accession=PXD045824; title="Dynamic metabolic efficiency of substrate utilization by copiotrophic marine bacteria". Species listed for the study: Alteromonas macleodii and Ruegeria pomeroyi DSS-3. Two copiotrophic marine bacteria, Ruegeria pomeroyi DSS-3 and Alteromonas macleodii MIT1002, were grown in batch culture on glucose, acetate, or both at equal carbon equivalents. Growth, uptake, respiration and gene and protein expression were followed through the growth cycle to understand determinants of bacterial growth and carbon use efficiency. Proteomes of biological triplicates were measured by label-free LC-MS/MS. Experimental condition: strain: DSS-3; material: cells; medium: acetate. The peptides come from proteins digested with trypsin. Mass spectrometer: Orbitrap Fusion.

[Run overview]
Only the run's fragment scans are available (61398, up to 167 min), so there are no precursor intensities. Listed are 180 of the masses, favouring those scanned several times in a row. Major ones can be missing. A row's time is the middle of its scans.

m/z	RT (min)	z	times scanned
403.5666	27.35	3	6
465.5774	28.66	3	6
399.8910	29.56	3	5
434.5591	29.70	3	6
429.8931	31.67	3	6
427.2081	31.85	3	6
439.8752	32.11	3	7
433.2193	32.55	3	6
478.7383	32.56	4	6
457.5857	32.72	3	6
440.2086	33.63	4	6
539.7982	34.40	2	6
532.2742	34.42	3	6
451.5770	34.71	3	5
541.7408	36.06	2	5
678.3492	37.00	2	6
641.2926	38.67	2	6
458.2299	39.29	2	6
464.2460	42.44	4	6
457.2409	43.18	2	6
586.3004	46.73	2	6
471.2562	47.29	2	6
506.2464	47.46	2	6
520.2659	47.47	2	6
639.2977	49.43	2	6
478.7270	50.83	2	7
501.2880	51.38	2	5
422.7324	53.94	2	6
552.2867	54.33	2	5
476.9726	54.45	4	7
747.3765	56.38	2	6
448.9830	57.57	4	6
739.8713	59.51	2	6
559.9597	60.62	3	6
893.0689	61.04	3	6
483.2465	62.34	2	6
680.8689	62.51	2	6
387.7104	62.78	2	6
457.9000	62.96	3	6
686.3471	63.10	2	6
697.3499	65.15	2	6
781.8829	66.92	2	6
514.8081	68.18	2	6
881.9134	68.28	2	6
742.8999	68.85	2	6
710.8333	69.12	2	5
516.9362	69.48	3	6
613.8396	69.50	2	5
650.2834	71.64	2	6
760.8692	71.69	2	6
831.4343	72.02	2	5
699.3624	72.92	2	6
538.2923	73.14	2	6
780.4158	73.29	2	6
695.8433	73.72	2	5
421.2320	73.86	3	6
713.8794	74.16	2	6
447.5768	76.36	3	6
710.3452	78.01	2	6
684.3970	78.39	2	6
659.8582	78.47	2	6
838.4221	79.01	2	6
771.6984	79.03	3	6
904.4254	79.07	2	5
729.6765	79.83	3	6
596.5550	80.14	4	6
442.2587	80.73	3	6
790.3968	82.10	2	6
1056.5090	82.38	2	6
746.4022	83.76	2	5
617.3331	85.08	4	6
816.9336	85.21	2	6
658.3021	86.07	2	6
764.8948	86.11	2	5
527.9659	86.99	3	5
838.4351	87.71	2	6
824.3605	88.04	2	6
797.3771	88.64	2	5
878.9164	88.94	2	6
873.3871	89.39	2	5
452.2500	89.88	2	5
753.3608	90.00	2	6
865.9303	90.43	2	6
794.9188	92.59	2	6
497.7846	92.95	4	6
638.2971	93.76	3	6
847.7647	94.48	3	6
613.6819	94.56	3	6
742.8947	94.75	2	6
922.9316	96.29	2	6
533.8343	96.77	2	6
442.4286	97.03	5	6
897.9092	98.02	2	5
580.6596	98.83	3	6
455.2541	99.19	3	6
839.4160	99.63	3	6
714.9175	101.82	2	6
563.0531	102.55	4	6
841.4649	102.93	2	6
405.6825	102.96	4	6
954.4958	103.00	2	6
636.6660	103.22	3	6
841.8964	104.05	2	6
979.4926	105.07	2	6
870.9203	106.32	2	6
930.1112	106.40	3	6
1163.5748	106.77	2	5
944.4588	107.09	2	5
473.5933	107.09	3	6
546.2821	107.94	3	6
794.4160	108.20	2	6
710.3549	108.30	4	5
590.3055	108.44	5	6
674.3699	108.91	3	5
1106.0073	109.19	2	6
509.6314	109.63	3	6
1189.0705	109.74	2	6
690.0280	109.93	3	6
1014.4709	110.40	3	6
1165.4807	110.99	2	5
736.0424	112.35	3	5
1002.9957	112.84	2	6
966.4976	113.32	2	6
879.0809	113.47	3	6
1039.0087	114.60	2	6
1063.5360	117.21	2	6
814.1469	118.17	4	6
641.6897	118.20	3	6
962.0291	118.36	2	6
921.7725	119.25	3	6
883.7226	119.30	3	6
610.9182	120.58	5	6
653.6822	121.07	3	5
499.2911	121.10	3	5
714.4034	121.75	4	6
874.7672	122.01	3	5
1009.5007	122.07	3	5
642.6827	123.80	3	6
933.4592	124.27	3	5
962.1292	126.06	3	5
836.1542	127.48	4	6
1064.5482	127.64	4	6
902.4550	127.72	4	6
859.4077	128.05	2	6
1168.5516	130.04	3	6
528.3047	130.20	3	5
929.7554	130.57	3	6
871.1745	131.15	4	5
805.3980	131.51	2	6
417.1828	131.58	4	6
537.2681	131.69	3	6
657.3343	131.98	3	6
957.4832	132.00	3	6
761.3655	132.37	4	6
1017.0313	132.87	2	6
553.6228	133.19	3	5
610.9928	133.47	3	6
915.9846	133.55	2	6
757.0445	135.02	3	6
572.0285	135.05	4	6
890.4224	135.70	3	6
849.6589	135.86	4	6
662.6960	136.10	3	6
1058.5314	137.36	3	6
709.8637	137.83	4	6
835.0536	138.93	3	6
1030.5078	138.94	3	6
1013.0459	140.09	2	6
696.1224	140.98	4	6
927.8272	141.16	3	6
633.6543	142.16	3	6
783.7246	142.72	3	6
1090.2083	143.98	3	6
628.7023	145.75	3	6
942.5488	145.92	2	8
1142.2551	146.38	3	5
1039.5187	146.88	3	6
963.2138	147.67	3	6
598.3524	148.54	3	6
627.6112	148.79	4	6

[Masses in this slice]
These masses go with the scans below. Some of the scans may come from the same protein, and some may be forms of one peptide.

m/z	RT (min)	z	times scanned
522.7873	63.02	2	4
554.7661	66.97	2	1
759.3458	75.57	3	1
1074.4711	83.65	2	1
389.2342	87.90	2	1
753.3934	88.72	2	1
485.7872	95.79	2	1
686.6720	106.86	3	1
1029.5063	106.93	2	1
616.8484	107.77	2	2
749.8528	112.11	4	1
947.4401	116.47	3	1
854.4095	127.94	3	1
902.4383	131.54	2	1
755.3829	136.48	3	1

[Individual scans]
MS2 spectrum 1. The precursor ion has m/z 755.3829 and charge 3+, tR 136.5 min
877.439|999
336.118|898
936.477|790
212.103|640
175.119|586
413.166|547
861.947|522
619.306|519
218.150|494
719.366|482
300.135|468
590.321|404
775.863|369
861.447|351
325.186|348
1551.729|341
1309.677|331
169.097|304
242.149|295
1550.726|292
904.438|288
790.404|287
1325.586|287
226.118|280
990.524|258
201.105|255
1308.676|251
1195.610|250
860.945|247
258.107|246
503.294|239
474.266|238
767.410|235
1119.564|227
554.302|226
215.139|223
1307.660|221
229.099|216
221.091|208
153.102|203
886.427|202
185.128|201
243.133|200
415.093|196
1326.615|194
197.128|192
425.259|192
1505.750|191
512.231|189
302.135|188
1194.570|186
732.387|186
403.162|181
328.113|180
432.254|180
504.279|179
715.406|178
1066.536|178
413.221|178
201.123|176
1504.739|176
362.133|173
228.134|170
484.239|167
Identified fragments:
- y1 +R, 175.119
- y4 +SIG, 432.254
- y5 +A, 503.294
- y6 +S, 590.321
- y7 +E, 719.366
- y8 +A, 790.404
- y9 +S, 877.439
- y10 +I, 990.524
- y11 +E, 1119.564
- b7, 904.438
- b3-17, 403.162
- b7-18, 886.427
Proposed peptides:
* QQYLLEELQEISAESASIGR - 0.99
Source protein: DUF2326 domain-containing protein (SPO1235, Q5LU23)

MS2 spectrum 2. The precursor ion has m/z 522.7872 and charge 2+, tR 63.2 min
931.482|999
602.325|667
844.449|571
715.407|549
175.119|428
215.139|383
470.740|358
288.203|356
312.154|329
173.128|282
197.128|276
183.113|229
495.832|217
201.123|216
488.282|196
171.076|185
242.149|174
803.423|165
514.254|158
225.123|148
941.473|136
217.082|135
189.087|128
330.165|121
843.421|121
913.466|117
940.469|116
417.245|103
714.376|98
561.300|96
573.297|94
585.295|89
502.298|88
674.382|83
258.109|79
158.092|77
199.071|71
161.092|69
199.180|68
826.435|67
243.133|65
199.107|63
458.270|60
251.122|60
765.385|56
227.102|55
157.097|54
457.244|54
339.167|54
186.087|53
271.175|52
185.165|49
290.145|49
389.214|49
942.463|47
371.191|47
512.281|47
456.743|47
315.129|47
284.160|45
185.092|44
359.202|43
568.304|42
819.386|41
Identified fragments:
- y1 +R, 175.119
- y2 +I, 288.203
- y3 +E, 417.245
- y4 +A, 488.282
- y5 +N, 602.325
- y6 +I, 715.407
- y7 +E, 844.449
- y8 +S, 931.482
- b2 +IS, 201.123
- b3 +E, 330.165
- y1-17, 158.092
- y2-17, 271.175
- y5-17, 585.295
- y7-18, 826.435
- y8-18, 913.466
- y8-18(2+), 457.244
- b2-18, 183.113
- b3-18, 312.154
- a2, 173.128
- int(NA), 186.087
- int(SE-28), 189.087
- int(SE-18), 199.071
- int(EI-28), 215.139
- int(SE), 217.082
- int(EI-18), 225.123
- int(EI), 243.133
- int(NAE), 315.129
Proposed peptides:
* ISEINAEIR - 0.99
Source protein: DUF2326 domain-containing protein (SPO1235, Q5LU23)
Apparently also in the isolation window: LQEIGISER [z=2] - b2 242.149, b3 371.191, y5 561.300, y6 674.382, y7 803.423

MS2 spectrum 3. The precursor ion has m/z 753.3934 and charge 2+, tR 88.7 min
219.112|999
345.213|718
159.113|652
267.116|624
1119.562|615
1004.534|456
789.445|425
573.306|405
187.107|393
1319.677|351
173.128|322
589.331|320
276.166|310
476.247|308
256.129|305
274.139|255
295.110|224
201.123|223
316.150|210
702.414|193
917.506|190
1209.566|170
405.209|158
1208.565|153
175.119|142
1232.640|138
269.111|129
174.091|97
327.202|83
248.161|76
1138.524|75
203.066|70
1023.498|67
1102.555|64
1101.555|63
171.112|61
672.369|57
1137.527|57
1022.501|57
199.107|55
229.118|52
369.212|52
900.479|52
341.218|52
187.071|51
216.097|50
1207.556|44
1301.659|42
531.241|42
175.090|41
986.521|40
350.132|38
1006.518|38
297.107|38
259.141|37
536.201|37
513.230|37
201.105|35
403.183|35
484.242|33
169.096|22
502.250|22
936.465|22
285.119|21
Identified fragments:
- y1 +R, 175.119
- y2 +T, 276.166
- y3 +E, 405.209
- y4 +A, 476.247
- y5 +L, 589.331
- y6 +L, 702.414
- y7 +S, 789.445
- y8 +Q, 917.506
- y9 +S, 1004.534
- y10 +D, 1119.562
- y11 +L, 1232.640
- y12 +S, 1319.677
- b2 +SV, 187.107
- b3 +S, 274.139
- b5 +LD, 502.250
- y2-17, 259.141
- y8-17, 900.479
- y9-18, 986.521
- y10-18, 1101.555
- y12-18, 1301.659
- b2-18, 169.096
- b3-18, 256.129
- b4-18, 369.212
- b5-18, 484.242
- a2, 159.113
- int(SL-28), 173.128
- int(SL), 201.123
- int(DS), 203.066
- int(SQ), 216.097
- int(LD), 229.118
- int(SLD), 316.150
- int(SLDS), 403.183
- y10-18 M+1, 1102.555
Proposed peptides:
* SVSLDSQSLLAETR - 0.99
Source protein: DUF2326 domain-containing protein (SPO1235, Q5LU23)

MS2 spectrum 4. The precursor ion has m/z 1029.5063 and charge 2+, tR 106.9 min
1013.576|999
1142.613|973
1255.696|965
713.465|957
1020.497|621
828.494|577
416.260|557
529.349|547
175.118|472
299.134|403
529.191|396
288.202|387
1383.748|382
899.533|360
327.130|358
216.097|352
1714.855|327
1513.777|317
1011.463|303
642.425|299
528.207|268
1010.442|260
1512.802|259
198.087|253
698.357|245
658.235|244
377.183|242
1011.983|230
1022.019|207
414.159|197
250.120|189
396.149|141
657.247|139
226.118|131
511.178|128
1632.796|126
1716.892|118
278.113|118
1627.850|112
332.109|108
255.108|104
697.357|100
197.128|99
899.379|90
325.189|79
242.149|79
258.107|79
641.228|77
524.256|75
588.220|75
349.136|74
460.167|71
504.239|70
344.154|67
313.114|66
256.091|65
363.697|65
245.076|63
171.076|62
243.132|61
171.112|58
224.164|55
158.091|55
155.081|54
Identified fragments:
- y1 +R, 175.118
- y2 +L, 288.202
- y3 +Q, 416.260
- y4 +L, 529.349
- y5 +L, 642.425
- y6 +A, 713.465
- y7 +D, 828.494
- y8 +A, 899.533
- y9 +N, 1013.576
- y10 +E, 1142.613
- y11 +L, 1255.696
- y12 +Q, 1383.748
- y13 +E, 1512.802
- y14 +D, 1627.850
- y15 +S, 1714.855
- b2 +QS, 216.097
- b4 +GA, 344.154
- y1-17, 158.091
- b2-18, 198.087
- b3-18, 255.108
- b3-17, 256.091
- b4-17, 327.130
- b5-17, 414.159
- b6-18, 528.207
- b6-17, 529.191
- b7-18, 657.247
- b7-17, 658.235
- b9-17, 899.379
- precursor-18(2+), 1020.497
- int(QL), 242.149
- int(LE), 243.132
- int(DE), 245.076
- int(EQ), 258.107
- int(SDE), 332.109
- int(SDEQ), 460.167
Proposed peptides:
* QSGASDEQLENADALLQLR - 0.99
Source protein: DUF2326 domain-containing protein (SPO1235, Q5LU23)

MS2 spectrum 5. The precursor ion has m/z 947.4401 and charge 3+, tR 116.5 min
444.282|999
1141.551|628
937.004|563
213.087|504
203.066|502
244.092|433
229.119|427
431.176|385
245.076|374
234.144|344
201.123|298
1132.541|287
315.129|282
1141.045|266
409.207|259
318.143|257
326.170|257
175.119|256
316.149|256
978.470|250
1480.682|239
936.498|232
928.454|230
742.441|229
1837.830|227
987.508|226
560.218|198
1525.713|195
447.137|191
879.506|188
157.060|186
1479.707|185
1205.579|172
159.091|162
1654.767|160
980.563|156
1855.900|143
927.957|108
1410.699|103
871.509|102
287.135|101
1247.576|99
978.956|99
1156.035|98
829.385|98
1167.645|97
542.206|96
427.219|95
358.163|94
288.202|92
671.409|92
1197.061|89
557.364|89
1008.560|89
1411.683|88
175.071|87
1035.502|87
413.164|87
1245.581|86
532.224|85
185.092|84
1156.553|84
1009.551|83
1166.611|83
Identified fragments:
- y2 +SK, 234.144
- y4 +PL, 444.282
- y5 +L, 557.364
- y6 +N, 671.409
- y7 +A, 742.441
- y8 +H, 879.506
- y9 +T, 980.563
- y12 +EDW, 1410.699
- y13 +D, 1525.713
- y14 +E, 1654.767
- y16(2+) +SL, 927.957
- y17(2+) +T, 978.470
- y20(2+) +PDL, 1141.045
- y21(2+) +E, 1205.579
- b2 +SD, 203.066
- b3 +L, 316.149
- b4 +D, 431.176
- b5 +E, 560.218
- y20-17(2+), 1132.541
- y21-17(2+), 1197.061
- b4-18, 413.164
- b5-18, 542.206
- a2, 175.071
- a5, 532.224
- int(PD-28), 185.092
- int(SL), 201.123
- int(PD), 213.087
- int(DL), 229.119
- int(DE), 245.076
- int(PDL), 326.170
- int(LDE), 358.163
- int(PDLT), 427.219
- immonium W, 159.091
- y16(2+) M+1, 928.454
- y20(2+) M+1, 1141.551
Proposed peptides:
* SDLDEPDLTSLEDEDWTHANLPLSK - 0.99
Source protein: DUF2326 domain-containing protein (SPO1235, Q5LU23)

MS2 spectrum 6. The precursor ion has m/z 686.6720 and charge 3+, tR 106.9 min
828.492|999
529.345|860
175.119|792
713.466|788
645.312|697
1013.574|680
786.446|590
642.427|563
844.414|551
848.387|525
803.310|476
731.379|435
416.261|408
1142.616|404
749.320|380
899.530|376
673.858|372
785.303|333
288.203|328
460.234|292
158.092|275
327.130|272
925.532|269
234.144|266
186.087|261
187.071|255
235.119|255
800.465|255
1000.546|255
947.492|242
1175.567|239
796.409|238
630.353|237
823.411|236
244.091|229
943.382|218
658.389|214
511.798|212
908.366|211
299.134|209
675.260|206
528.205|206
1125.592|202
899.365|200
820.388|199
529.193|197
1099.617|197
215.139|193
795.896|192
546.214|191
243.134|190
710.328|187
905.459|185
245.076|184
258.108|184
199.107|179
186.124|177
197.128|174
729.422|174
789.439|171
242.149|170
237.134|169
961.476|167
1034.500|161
Same neutral mass as scan 4, in a different charge state and at about the same time. Recurring here: that scan's y3, y4, y5, y6, y7, y8, y9 and y10.
Identified fragments:
- y1 +R, 175.119
- y2 +L, 288.203
- y3 +Q, 416.261
- y4 +L, 529.345
- y5 +L, 642.427
- y6 +A, 713.466
- y7 +D, 828.492
- y8 +A, 899.530
- y9 +N, 1013.574
- y10 +E, 1142.616
- b6, 546.214
- b7 +E, 675.260
- b8 +Q, 803.310
- y1-17, 158.092
- y10-17, 1125.592
- b4-17, 327.130
- b6-18, 528.205
- b6-17, 529.193
- b8-18, 785.303
- b9-17, 899.365
- int(NA), 186.087
- int(AD), 187.071
- int(LE-28), 215.139
- int(QL), 242.149
- int(LE), 243.134
- int(EN), 244.091
- int(DE), 245.076
- int(EQ), 258.108
Proposed peptides:
* QSGASDEQLENADALLQLR - 0.99
Source protein: DUF2326 domain-containing protein (SPO1235, Q5LU23)

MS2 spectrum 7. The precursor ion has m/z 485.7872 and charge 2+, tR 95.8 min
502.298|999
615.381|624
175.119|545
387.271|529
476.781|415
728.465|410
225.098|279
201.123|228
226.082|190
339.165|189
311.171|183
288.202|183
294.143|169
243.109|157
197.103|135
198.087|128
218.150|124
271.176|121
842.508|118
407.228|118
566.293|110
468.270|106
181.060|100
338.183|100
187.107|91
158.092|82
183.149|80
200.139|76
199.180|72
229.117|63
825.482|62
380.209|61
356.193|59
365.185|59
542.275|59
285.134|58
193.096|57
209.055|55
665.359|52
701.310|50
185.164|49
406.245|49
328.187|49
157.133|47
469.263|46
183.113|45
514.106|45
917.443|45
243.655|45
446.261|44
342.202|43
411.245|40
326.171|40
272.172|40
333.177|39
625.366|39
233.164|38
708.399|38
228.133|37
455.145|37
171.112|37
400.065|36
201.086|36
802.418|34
Identified fragments:
- y1 +R, 175.119
- y2 +I, 288.202
- y3 +V, 387.271
- y4 +D, 502.298
- y5 +L, 615.381
- y6 +L, 728.465
- y7 +N, 842.508
- b2 +QN, 243.109
- b3 +L, 356.193
- y1-17, 158.092
- y2-17, 271.176
- y7-17, 825.482
- b2-18, 225.098
- b2-17, 226.082
- b3-18, 338.183
- b3-17, 339.165
- b5-18, 566.293
- b6-18, 665.359
- precursor-18(2+), 476.781
- int(NL-28), 200.139
- int(NL), 228.133
- int(LDV), 328.187
- int(LLD), 342.202
Proposed peptides:
* QNLLDVIR - 0.99
Source protein: DUF2326 domain-containing protein (SPO1235, Q5LU23)
Apparently also in the isolation window: DIPPLDYDLVHR [z=3] - b2 229.117, b3 326.171, y3 411.245, y6 802.418, y7 917.443

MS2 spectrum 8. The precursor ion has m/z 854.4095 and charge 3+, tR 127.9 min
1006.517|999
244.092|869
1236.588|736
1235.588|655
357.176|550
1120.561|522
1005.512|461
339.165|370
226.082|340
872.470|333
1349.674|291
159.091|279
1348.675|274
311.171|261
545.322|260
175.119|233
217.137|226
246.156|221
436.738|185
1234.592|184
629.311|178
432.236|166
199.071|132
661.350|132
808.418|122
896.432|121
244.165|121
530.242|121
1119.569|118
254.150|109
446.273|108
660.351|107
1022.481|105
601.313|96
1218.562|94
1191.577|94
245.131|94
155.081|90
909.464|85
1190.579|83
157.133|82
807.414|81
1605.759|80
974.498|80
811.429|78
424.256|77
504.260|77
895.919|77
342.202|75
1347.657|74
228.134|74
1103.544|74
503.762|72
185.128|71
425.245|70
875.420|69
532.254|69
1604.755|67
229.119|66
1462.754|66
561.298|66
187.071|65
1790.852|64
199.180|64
Identified fragments:
- y1 +R, 175.119
- y2 +A, 246.156
- y4 +SL, 446.273
- y5 +D, 561.298
- y8 +YHI, 974.498
- y10 +TD, 1190.579
- y14, 1604.755
- y15(2+) +W, 895.919
- y18(2+) +PGV, 1022.481
- b2 +MI, 245.131
- a2, 217.137
- immonium W, 159.091
- y10 M+1, 1191.577
- y14 M+1, 1605.759
Proposed peptides:
* MIWSPGVWGEDITDYHIDSLAR - 0.90
Source protein: Porphyromonas-type peptidyl-arginine deiminase family protein (SPO2980, Q5LP70)

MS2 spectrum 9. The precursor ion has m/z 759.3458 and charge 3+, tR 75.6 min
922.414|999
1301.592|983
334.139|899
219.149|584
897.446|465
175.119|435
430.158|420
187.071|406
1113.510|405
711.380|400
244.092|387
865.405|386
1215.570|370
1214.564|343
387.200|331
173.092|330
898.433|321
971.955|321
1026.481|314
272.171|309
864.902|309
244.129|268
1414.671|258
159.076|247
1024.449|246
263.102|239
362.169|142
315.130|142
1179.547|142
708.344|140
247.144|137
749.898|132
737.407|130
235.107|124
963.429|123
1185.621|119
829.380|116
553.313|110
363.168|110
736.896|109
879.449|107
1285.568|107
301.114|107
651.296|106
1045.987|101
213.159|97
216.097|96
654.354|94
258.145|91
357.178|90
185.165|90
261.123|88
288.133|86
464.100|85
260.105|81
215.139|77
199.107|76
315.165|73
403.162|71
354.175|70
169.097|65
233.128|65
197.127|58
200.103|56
Identified fragments:
- y4, 553.313
- y5 +T, 654.354
- y6 +G, 711.380
- y8 +GE, 897.446
- y9 +E, 1026.481
- y10 +S, 1113.510
- y11 +T, 1214.564
- y12 +S, 1301.592
- y12(2+), 651.296
- y13 +L, 1414.671
- y15(2+) +NE, 829.380
- y16(2+) +A, 864.902
- y17(2+) +D, 922.414
- y18(2+) +V, 971.955
- b2 +AD, 187.071
- b3 +F, 334.139
- y18-17(2+), 963.429
- a2, 159.076
- int(NE-28), 216.097
- int(FV-28), 219.149
- int(DF-28), 235.107
- int(NE), 244.092
- int(FV), 247.144
- int(DF), 263.102
- int(DAN), 301.114
- int(ANE), 315.130
- int(NEL), 357.178
- int(DFV), 362.169
- int(DANE), 430.158
- y16(2+) M+1, 865.405
- y11 M+1, 1215.570
Proposed peptides:
* ADFVDANELSTSEGEGTSYRK - 0.99
Source protein: DUF2326 domain-containing protein (SPO1235, Q5LU23)

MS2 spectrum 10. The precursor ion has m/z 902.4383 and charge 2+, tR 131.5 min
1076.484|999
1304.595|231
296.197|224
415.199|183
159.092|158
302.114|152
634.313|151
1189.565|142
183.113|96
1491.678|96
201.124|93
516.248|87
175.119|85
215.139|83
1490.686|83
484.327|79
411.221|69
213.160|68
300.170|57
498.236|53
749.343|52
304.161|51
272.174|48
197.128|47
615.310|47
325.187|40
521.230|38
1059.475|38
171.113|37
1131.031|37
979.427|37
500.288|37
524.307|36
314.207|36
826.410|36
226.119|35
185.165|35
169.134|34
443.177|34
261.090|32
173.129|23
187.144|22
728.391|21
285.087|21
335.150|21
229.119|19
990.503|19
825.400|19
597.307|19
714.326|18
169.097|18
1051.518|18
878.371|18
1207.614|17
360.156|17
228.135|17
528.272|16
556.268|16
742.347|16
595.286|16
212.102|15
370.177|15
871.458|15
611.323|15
Identified fragments:
- y1 +R, 175.119
- y2 +C(cam), 335.150
- y3 +W, 521.230
- y4 +L, 634.313
- y5 +D, 749.343
- y7 +TE, 979.427
- y8 +P, 1076.484
- y9 +I, 1189.565
- y9(2+), 595.286
- y10 +D, 1304.595
- y11 +W, 1490.686
- b2 +VT, 201.124
- b3 +L, 314.207
- b4 +W, 500.288
- b5 +D, 615.310
- b6 +I, 728.391
- b2-18, 183.113
- b3-18, 296.197
- b5-18, 597.307
- a2, 173.129
- int(TL-28), 187.144
- int(TL-18), 197.128
- int(TL), 215.139
- int(DI), 229.119
- int(LW-28), 272.174
- int(LW), 300.170
- int(WD), 302.114
- int(LWD), 415.199
- int(PTED), 443.177
- int(TLWD), 516.248
- immonium W, 159.092
- y11 M+1, 1491.678
Proposed peptides:
* VTLWDIPTEDLWC(cam)R - 0.99
Source protein: Porphyromonas-type peptidyl-arginine deiminase family protein (SPO2980, Q5LP70)

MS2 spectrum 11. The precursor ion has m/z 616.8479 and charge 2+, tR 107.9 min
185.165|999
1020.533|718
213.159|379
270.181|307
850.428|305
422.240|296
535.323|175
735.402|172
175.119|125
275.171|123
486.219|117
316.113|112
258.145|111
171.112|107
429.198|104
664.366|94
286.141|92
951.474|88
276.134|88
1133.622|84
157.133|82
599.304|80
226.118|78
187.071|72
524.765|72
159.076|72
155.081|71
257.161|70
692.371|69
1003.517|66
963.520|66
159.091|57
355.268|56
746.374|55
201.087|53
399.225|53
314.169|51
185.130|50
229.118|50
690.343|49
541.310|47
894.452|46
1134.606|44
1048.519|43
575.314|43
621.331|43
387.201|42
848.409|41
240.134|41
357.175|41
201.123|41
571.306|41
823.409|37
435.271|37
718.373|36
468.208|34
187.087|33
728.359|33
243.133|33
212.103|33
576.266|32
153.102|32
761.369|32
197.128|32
Identified fragments:
- y2 +QK, 275.171
- y3 +F, 422.240
- y4 +L, 535.323
- y5 +E, 664.366
- y6 +A, 735.402
- y7 +D, 850.428
- y8 +L, 963.520
- y9 +G, 1020.533
- y10 +L, 1133.622
- b2 +VL, 213.159
- b3 +G, 270.181
- y2-18, 257.161
- y2-17, 258.145
- y6-17, 718.373
- a2, 185.165
- int(DA-28), 159.076
- int(LG), 171.112
- int(DA), 187.071
- int(AE), 201.087
- int(LD-28), 201.123
- int(LD), 229.118
- int(EL), 243.133
- int(FQ), 276.134
- int(GLD), 286.141
- int(AEL), 314.169
- int(DAE), 316.113
- int(GLDA), 357.175
- int(LGLD), 399.225
- int(LDAE), 429.198
Proposed peptides:
* VLGLDAELFQK - 0.99
Source protein: DUF2326 domain-containing protein (SPO1235, Q5LU23)
Apparently also in the isolation window: ALPGAMAADIFR [z=2] - y1 175.119, b2 185.130, y3 435.271, y5 621.331, y6 692.371, y7 823.409, y8 894.452, y9 951.474, y10 1048.519

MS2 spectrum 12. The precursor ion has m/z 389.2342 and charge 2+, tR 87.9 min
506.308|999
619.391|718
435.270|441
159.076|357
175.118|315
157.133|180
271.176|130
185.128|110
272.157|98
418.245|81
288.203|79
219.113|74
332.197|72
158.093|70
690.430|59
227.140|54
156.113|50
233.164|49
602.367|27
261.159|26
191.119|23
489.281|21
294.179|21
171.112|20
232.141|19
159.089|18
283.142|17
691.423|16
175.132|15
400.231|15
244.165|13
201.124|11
Identified fragments:
- y1 +R, 175.118
- y2 +L, 288.203
- y3 +F, 435.270
- y4 +A, 506.308
- y5 +L, 619.391
- y6 +A, 690.430
- b2 +SA, 159.076
- b3 +L, 272.157
- y1-17, 158.093
- y2-17, 271.176
- y3-17, 418.245
- y4-17, 489.281
- y5-17, 602.367
- a3, 244.165
- int(AL-28), 157.133
- int(AL), 185.128
- int(AF-28), 191.119
- int(AF), 219.113
- int(FL-28), 233.164
- int(FL), 261.159
- int(LAF), 332.197
Proposed peptides:
* SALAFLR - 0.99
Source protein: DUF2326 domain-containing protein (SPO1235, Q5LU23)

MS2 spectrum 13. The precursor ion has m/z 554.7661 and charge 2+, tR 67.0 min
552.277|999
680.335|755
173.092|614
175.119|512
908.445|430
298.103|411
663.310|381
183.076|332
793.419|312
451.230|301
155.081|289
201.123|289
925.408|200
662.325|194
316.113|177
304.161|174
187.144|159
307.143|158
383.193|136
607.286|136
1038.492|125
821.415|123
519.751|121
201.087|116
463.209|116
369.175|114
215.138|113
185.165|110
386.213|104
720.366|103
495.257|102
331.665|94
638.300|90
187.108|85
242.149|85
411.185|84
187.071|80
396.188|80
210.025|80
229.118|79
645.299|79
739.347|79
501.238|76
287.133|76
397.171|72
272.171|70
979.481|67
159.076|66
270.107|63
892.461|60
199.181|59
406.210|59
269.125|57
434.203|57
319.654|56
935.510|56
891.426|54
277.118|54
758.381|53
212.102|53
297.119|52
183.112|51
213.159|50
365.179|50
Identified fragments:
- y1 +R, 175.119
- y2 +E, 304.161
- y3 +F, 451.230
- y4 +T, 552.277
- y5 +Q, 680.335
- y6 +L, 793.419
- y7 +D, 908.445
- y8 +A, 979.481
- b2 +EA, 201.087
- b3 +D, 316.113
- y2-17, 287.133
- y3-17, 434.203
- y5-18, 662.325
- y5-17, 663.310
- y5-18(2+), 331.665
- y7-17, 891.426
- b2-18, 183.076
- b3-18, 298.103
- b4-18, 411.185
- a2, 173.092
- int(AD-28), 159.076
- int(AD), 187.071
- int(DL-28), 201.123
- int(DL), 229.118
- int(LQ), 242.149
- int(FE), 277.118
Proposed peptides:
* EADLQTFER - 0.99
Source protein: DUF2326 domain-containing protein (SPO1235, Q5LU23)
Apparently also in the isolation window: QADVVILGETHDNPR [z=3] - y2 272.171, y3 386.213, y4 501.238, y5 638.300, y6 739.347, y8 925.408, y9 1038.492

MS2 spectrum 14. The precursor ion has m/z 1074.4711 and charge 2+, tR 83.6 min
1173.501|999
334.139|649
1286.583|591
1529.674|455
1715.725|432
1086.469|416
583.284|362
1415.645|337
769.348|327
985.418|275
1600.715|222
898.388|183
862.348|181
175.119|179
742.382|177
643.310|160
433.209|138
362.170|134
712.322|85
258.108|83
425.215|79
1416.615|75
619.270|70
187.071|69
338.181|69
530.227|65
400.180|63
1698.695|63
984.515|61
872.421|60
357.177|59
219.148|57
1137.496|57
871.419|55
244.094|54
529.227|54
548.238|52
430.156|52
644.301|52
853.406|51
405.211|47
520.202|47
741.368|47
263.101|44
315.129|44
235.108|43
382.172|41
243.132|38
Relative to scan 9, this peptide measures about 128.09 Da lighter. Shared peaks include scan 9's b2 and b3. Shifted by that mass: that scan's y4 to 425.215 (y3 here), y6 to 583.284 (y5 here), y8 to 769.348 (y7 here), y9 to 898.388 (y8 here), y10 to 985.418 (y9 here).
Identified fragments:
- y1 +R, 175.119
- y2 +Y, 338.181
- y3 +S, 425.215
- y5 +GT, 583.284
- y6 +E, 712.322
- y7 +G, 769.348
- y8 +E, 898.388
- y9 +S, 985.418
- y10 +T, 1086.469
- y11 +S, 1173.501
- y12 +L, 1286.583
- y13 +E, 1415.645
- y14 +N, 1529.674
- y15 +A, 1600.715
- y16 +D, 1715.725
- b2 +AD, 187.071
- b3 +F, 334.139
- b4 +V, 433.209
- b5 +D, 548.238
- b6 +A, 619.270
- b8 +NE, 862.348
- y16-17, 1698.695
- b5-18, 530.227
- a4, 405.211
- int(DF-28), 235.108
- int(EL), 243.132
- int(NE), 244.094
- int(DF), 263.101
- int(ANE), 315.129
- int(NEL), 357.177
- int(DFV), 362.170
- int(VDAN), 400.180
- int(DANE), 430.156
Proposed peptides:
* ADFVDANELSTSEGEGTSYR - 0.99
Source protein: DUF2326 domain-containing protein (SPO1235, Q5LU23)

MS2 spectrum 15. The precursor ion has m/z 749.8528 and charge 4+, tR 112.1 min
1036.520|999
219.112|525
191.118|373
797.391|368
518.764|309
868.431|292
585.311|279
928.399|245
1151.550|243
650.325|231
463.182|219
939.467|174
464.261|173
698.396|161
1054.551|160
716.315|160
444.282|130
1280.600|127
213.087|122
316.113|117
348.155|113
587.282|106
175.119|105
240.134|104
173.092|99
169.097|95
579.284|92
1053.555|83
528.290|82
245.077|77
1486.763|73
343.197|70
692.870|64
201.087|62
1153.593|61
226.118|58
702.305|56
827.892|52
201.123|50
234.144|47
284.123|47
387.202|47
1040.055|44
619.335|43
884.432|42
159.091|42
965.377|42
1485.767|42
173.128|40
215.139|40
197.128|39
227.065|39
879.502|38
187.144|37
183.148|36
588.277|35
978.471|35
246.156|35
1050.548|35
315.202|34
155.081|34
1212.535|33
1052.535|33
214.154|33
Against scan 5, this peptide measures about 156.08 Da heavier. Recurring here: scan 5's y2, y4, y8 and y17(2+). Moved by the same mass: that scan's b5 to 716.315 (b6 here).
Identified fragments:
- y2 +SK, 234.144
- y4 +PL, 444.282
- y8, 879.502
- y14(2+), 827.892
- y15(2+) +L, 884.432
- y17(2+) +TS, 978.471
- b5, 587.282
- b6 +E, 716.315
- b8 +PD, 928.399
- b11-17, 1212.535
- immonium W, 159.091
Proposed peptides:
* RSDLDEPDLTSLEDEDWTHANLPLSK - 0.90
Source protein: DUF2326 domain-containing protein (SPO1235, Q5LU23)
Apparently also in the isolation window: FAEDPAAFADAFAR [z=2] - y1 175.119, b2 219.112, y2 246.156, b3 348.155, b4 463.182, y4 464.261, y6 650.325, b7 702.305, y7 797.391, y8 868.431, y9 939.467, y10 1036.520, y11 1151.550

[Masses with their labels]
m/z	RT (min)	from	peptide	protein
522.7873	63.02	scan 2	ISEINAEIR	DUF2326 domain-containing protein (Q5LU23)
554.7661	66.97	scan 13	EADLQTFER	DUF2326 domain-containing protein (Q5LU23)
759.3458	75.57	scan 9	ADFVDANELSTSEGEGTSYRK	DUF2326 domain-containing protein (Q5LU23)
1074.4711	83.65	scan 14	ADFVDANELSTSEGEGTSYR	DUF2326 domain-containing protein (Q5LU23)
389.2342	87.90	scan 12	SALAFLR	DUF2326 domain-containing protein (Q5LU23)
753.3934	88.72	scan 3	SVSLDSQSLLAETR	DUF2326 domain-containing protein (Q5LU23)
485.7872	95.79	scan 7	QNLLDVIR	DUF2326 domain-containing protein (Q5LU23)
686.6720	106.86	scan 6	QSGASDEQLENADALLQLR	DUF2326 domain-containing protein (Q5LU23)
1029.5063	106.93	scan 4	QSGASDEQLENADALLQLR	DUF2326 domain-containing protein (Q5LU23)
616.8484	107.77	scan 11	VLGLDAELFQK	DUF2326 domain-containing protein (Q5LU23)
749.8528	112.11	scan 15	RSDLDEPDLTSLEDEDWTHANLPLSK	DUF2326 domain-containing protein (Q5LU23)
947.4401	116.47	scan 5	SDLDEPDLTSLEDEDWTHANLPLSK	DUF2326 domain-containing protein (Q5LU23)
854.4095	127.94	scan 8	MIWSPGVWGEDITDYHIDSLAR	Porphyromonas-type peptidyl-arginine deiminase family protein (Q5LP70)
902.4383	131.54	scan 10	VTLWDIPTEDLWC(cam)R	Porphyromonas-type peptidyl-arginine deiminase family protein (Q5LP70)
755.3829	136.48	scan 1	QQYLLEELQEISAESASIGR	DUF2326 domain-containing protein (Q5LU23)

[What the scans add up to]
- Scans 1, 2, 3, 4, 5, 6, 7, 9, 11, 12, 13, 14 and 15: 12 peptides of DUF2326 domain-containing protein (SPO1235, Q5LU23). These scans cover residues 106-131, 187-197, 209-236, 338-357, 368-374, 389-397, 436-449, 480-500 and 538-545 of its 598 residues.
- Scans 8 and 10: 2 peptides of Porphyromonas-type peptidyl-arginine deiminase family protein (SPO2980, Q5LP70). These scans cover residues 81-94 and 196-217 of its 338 residues.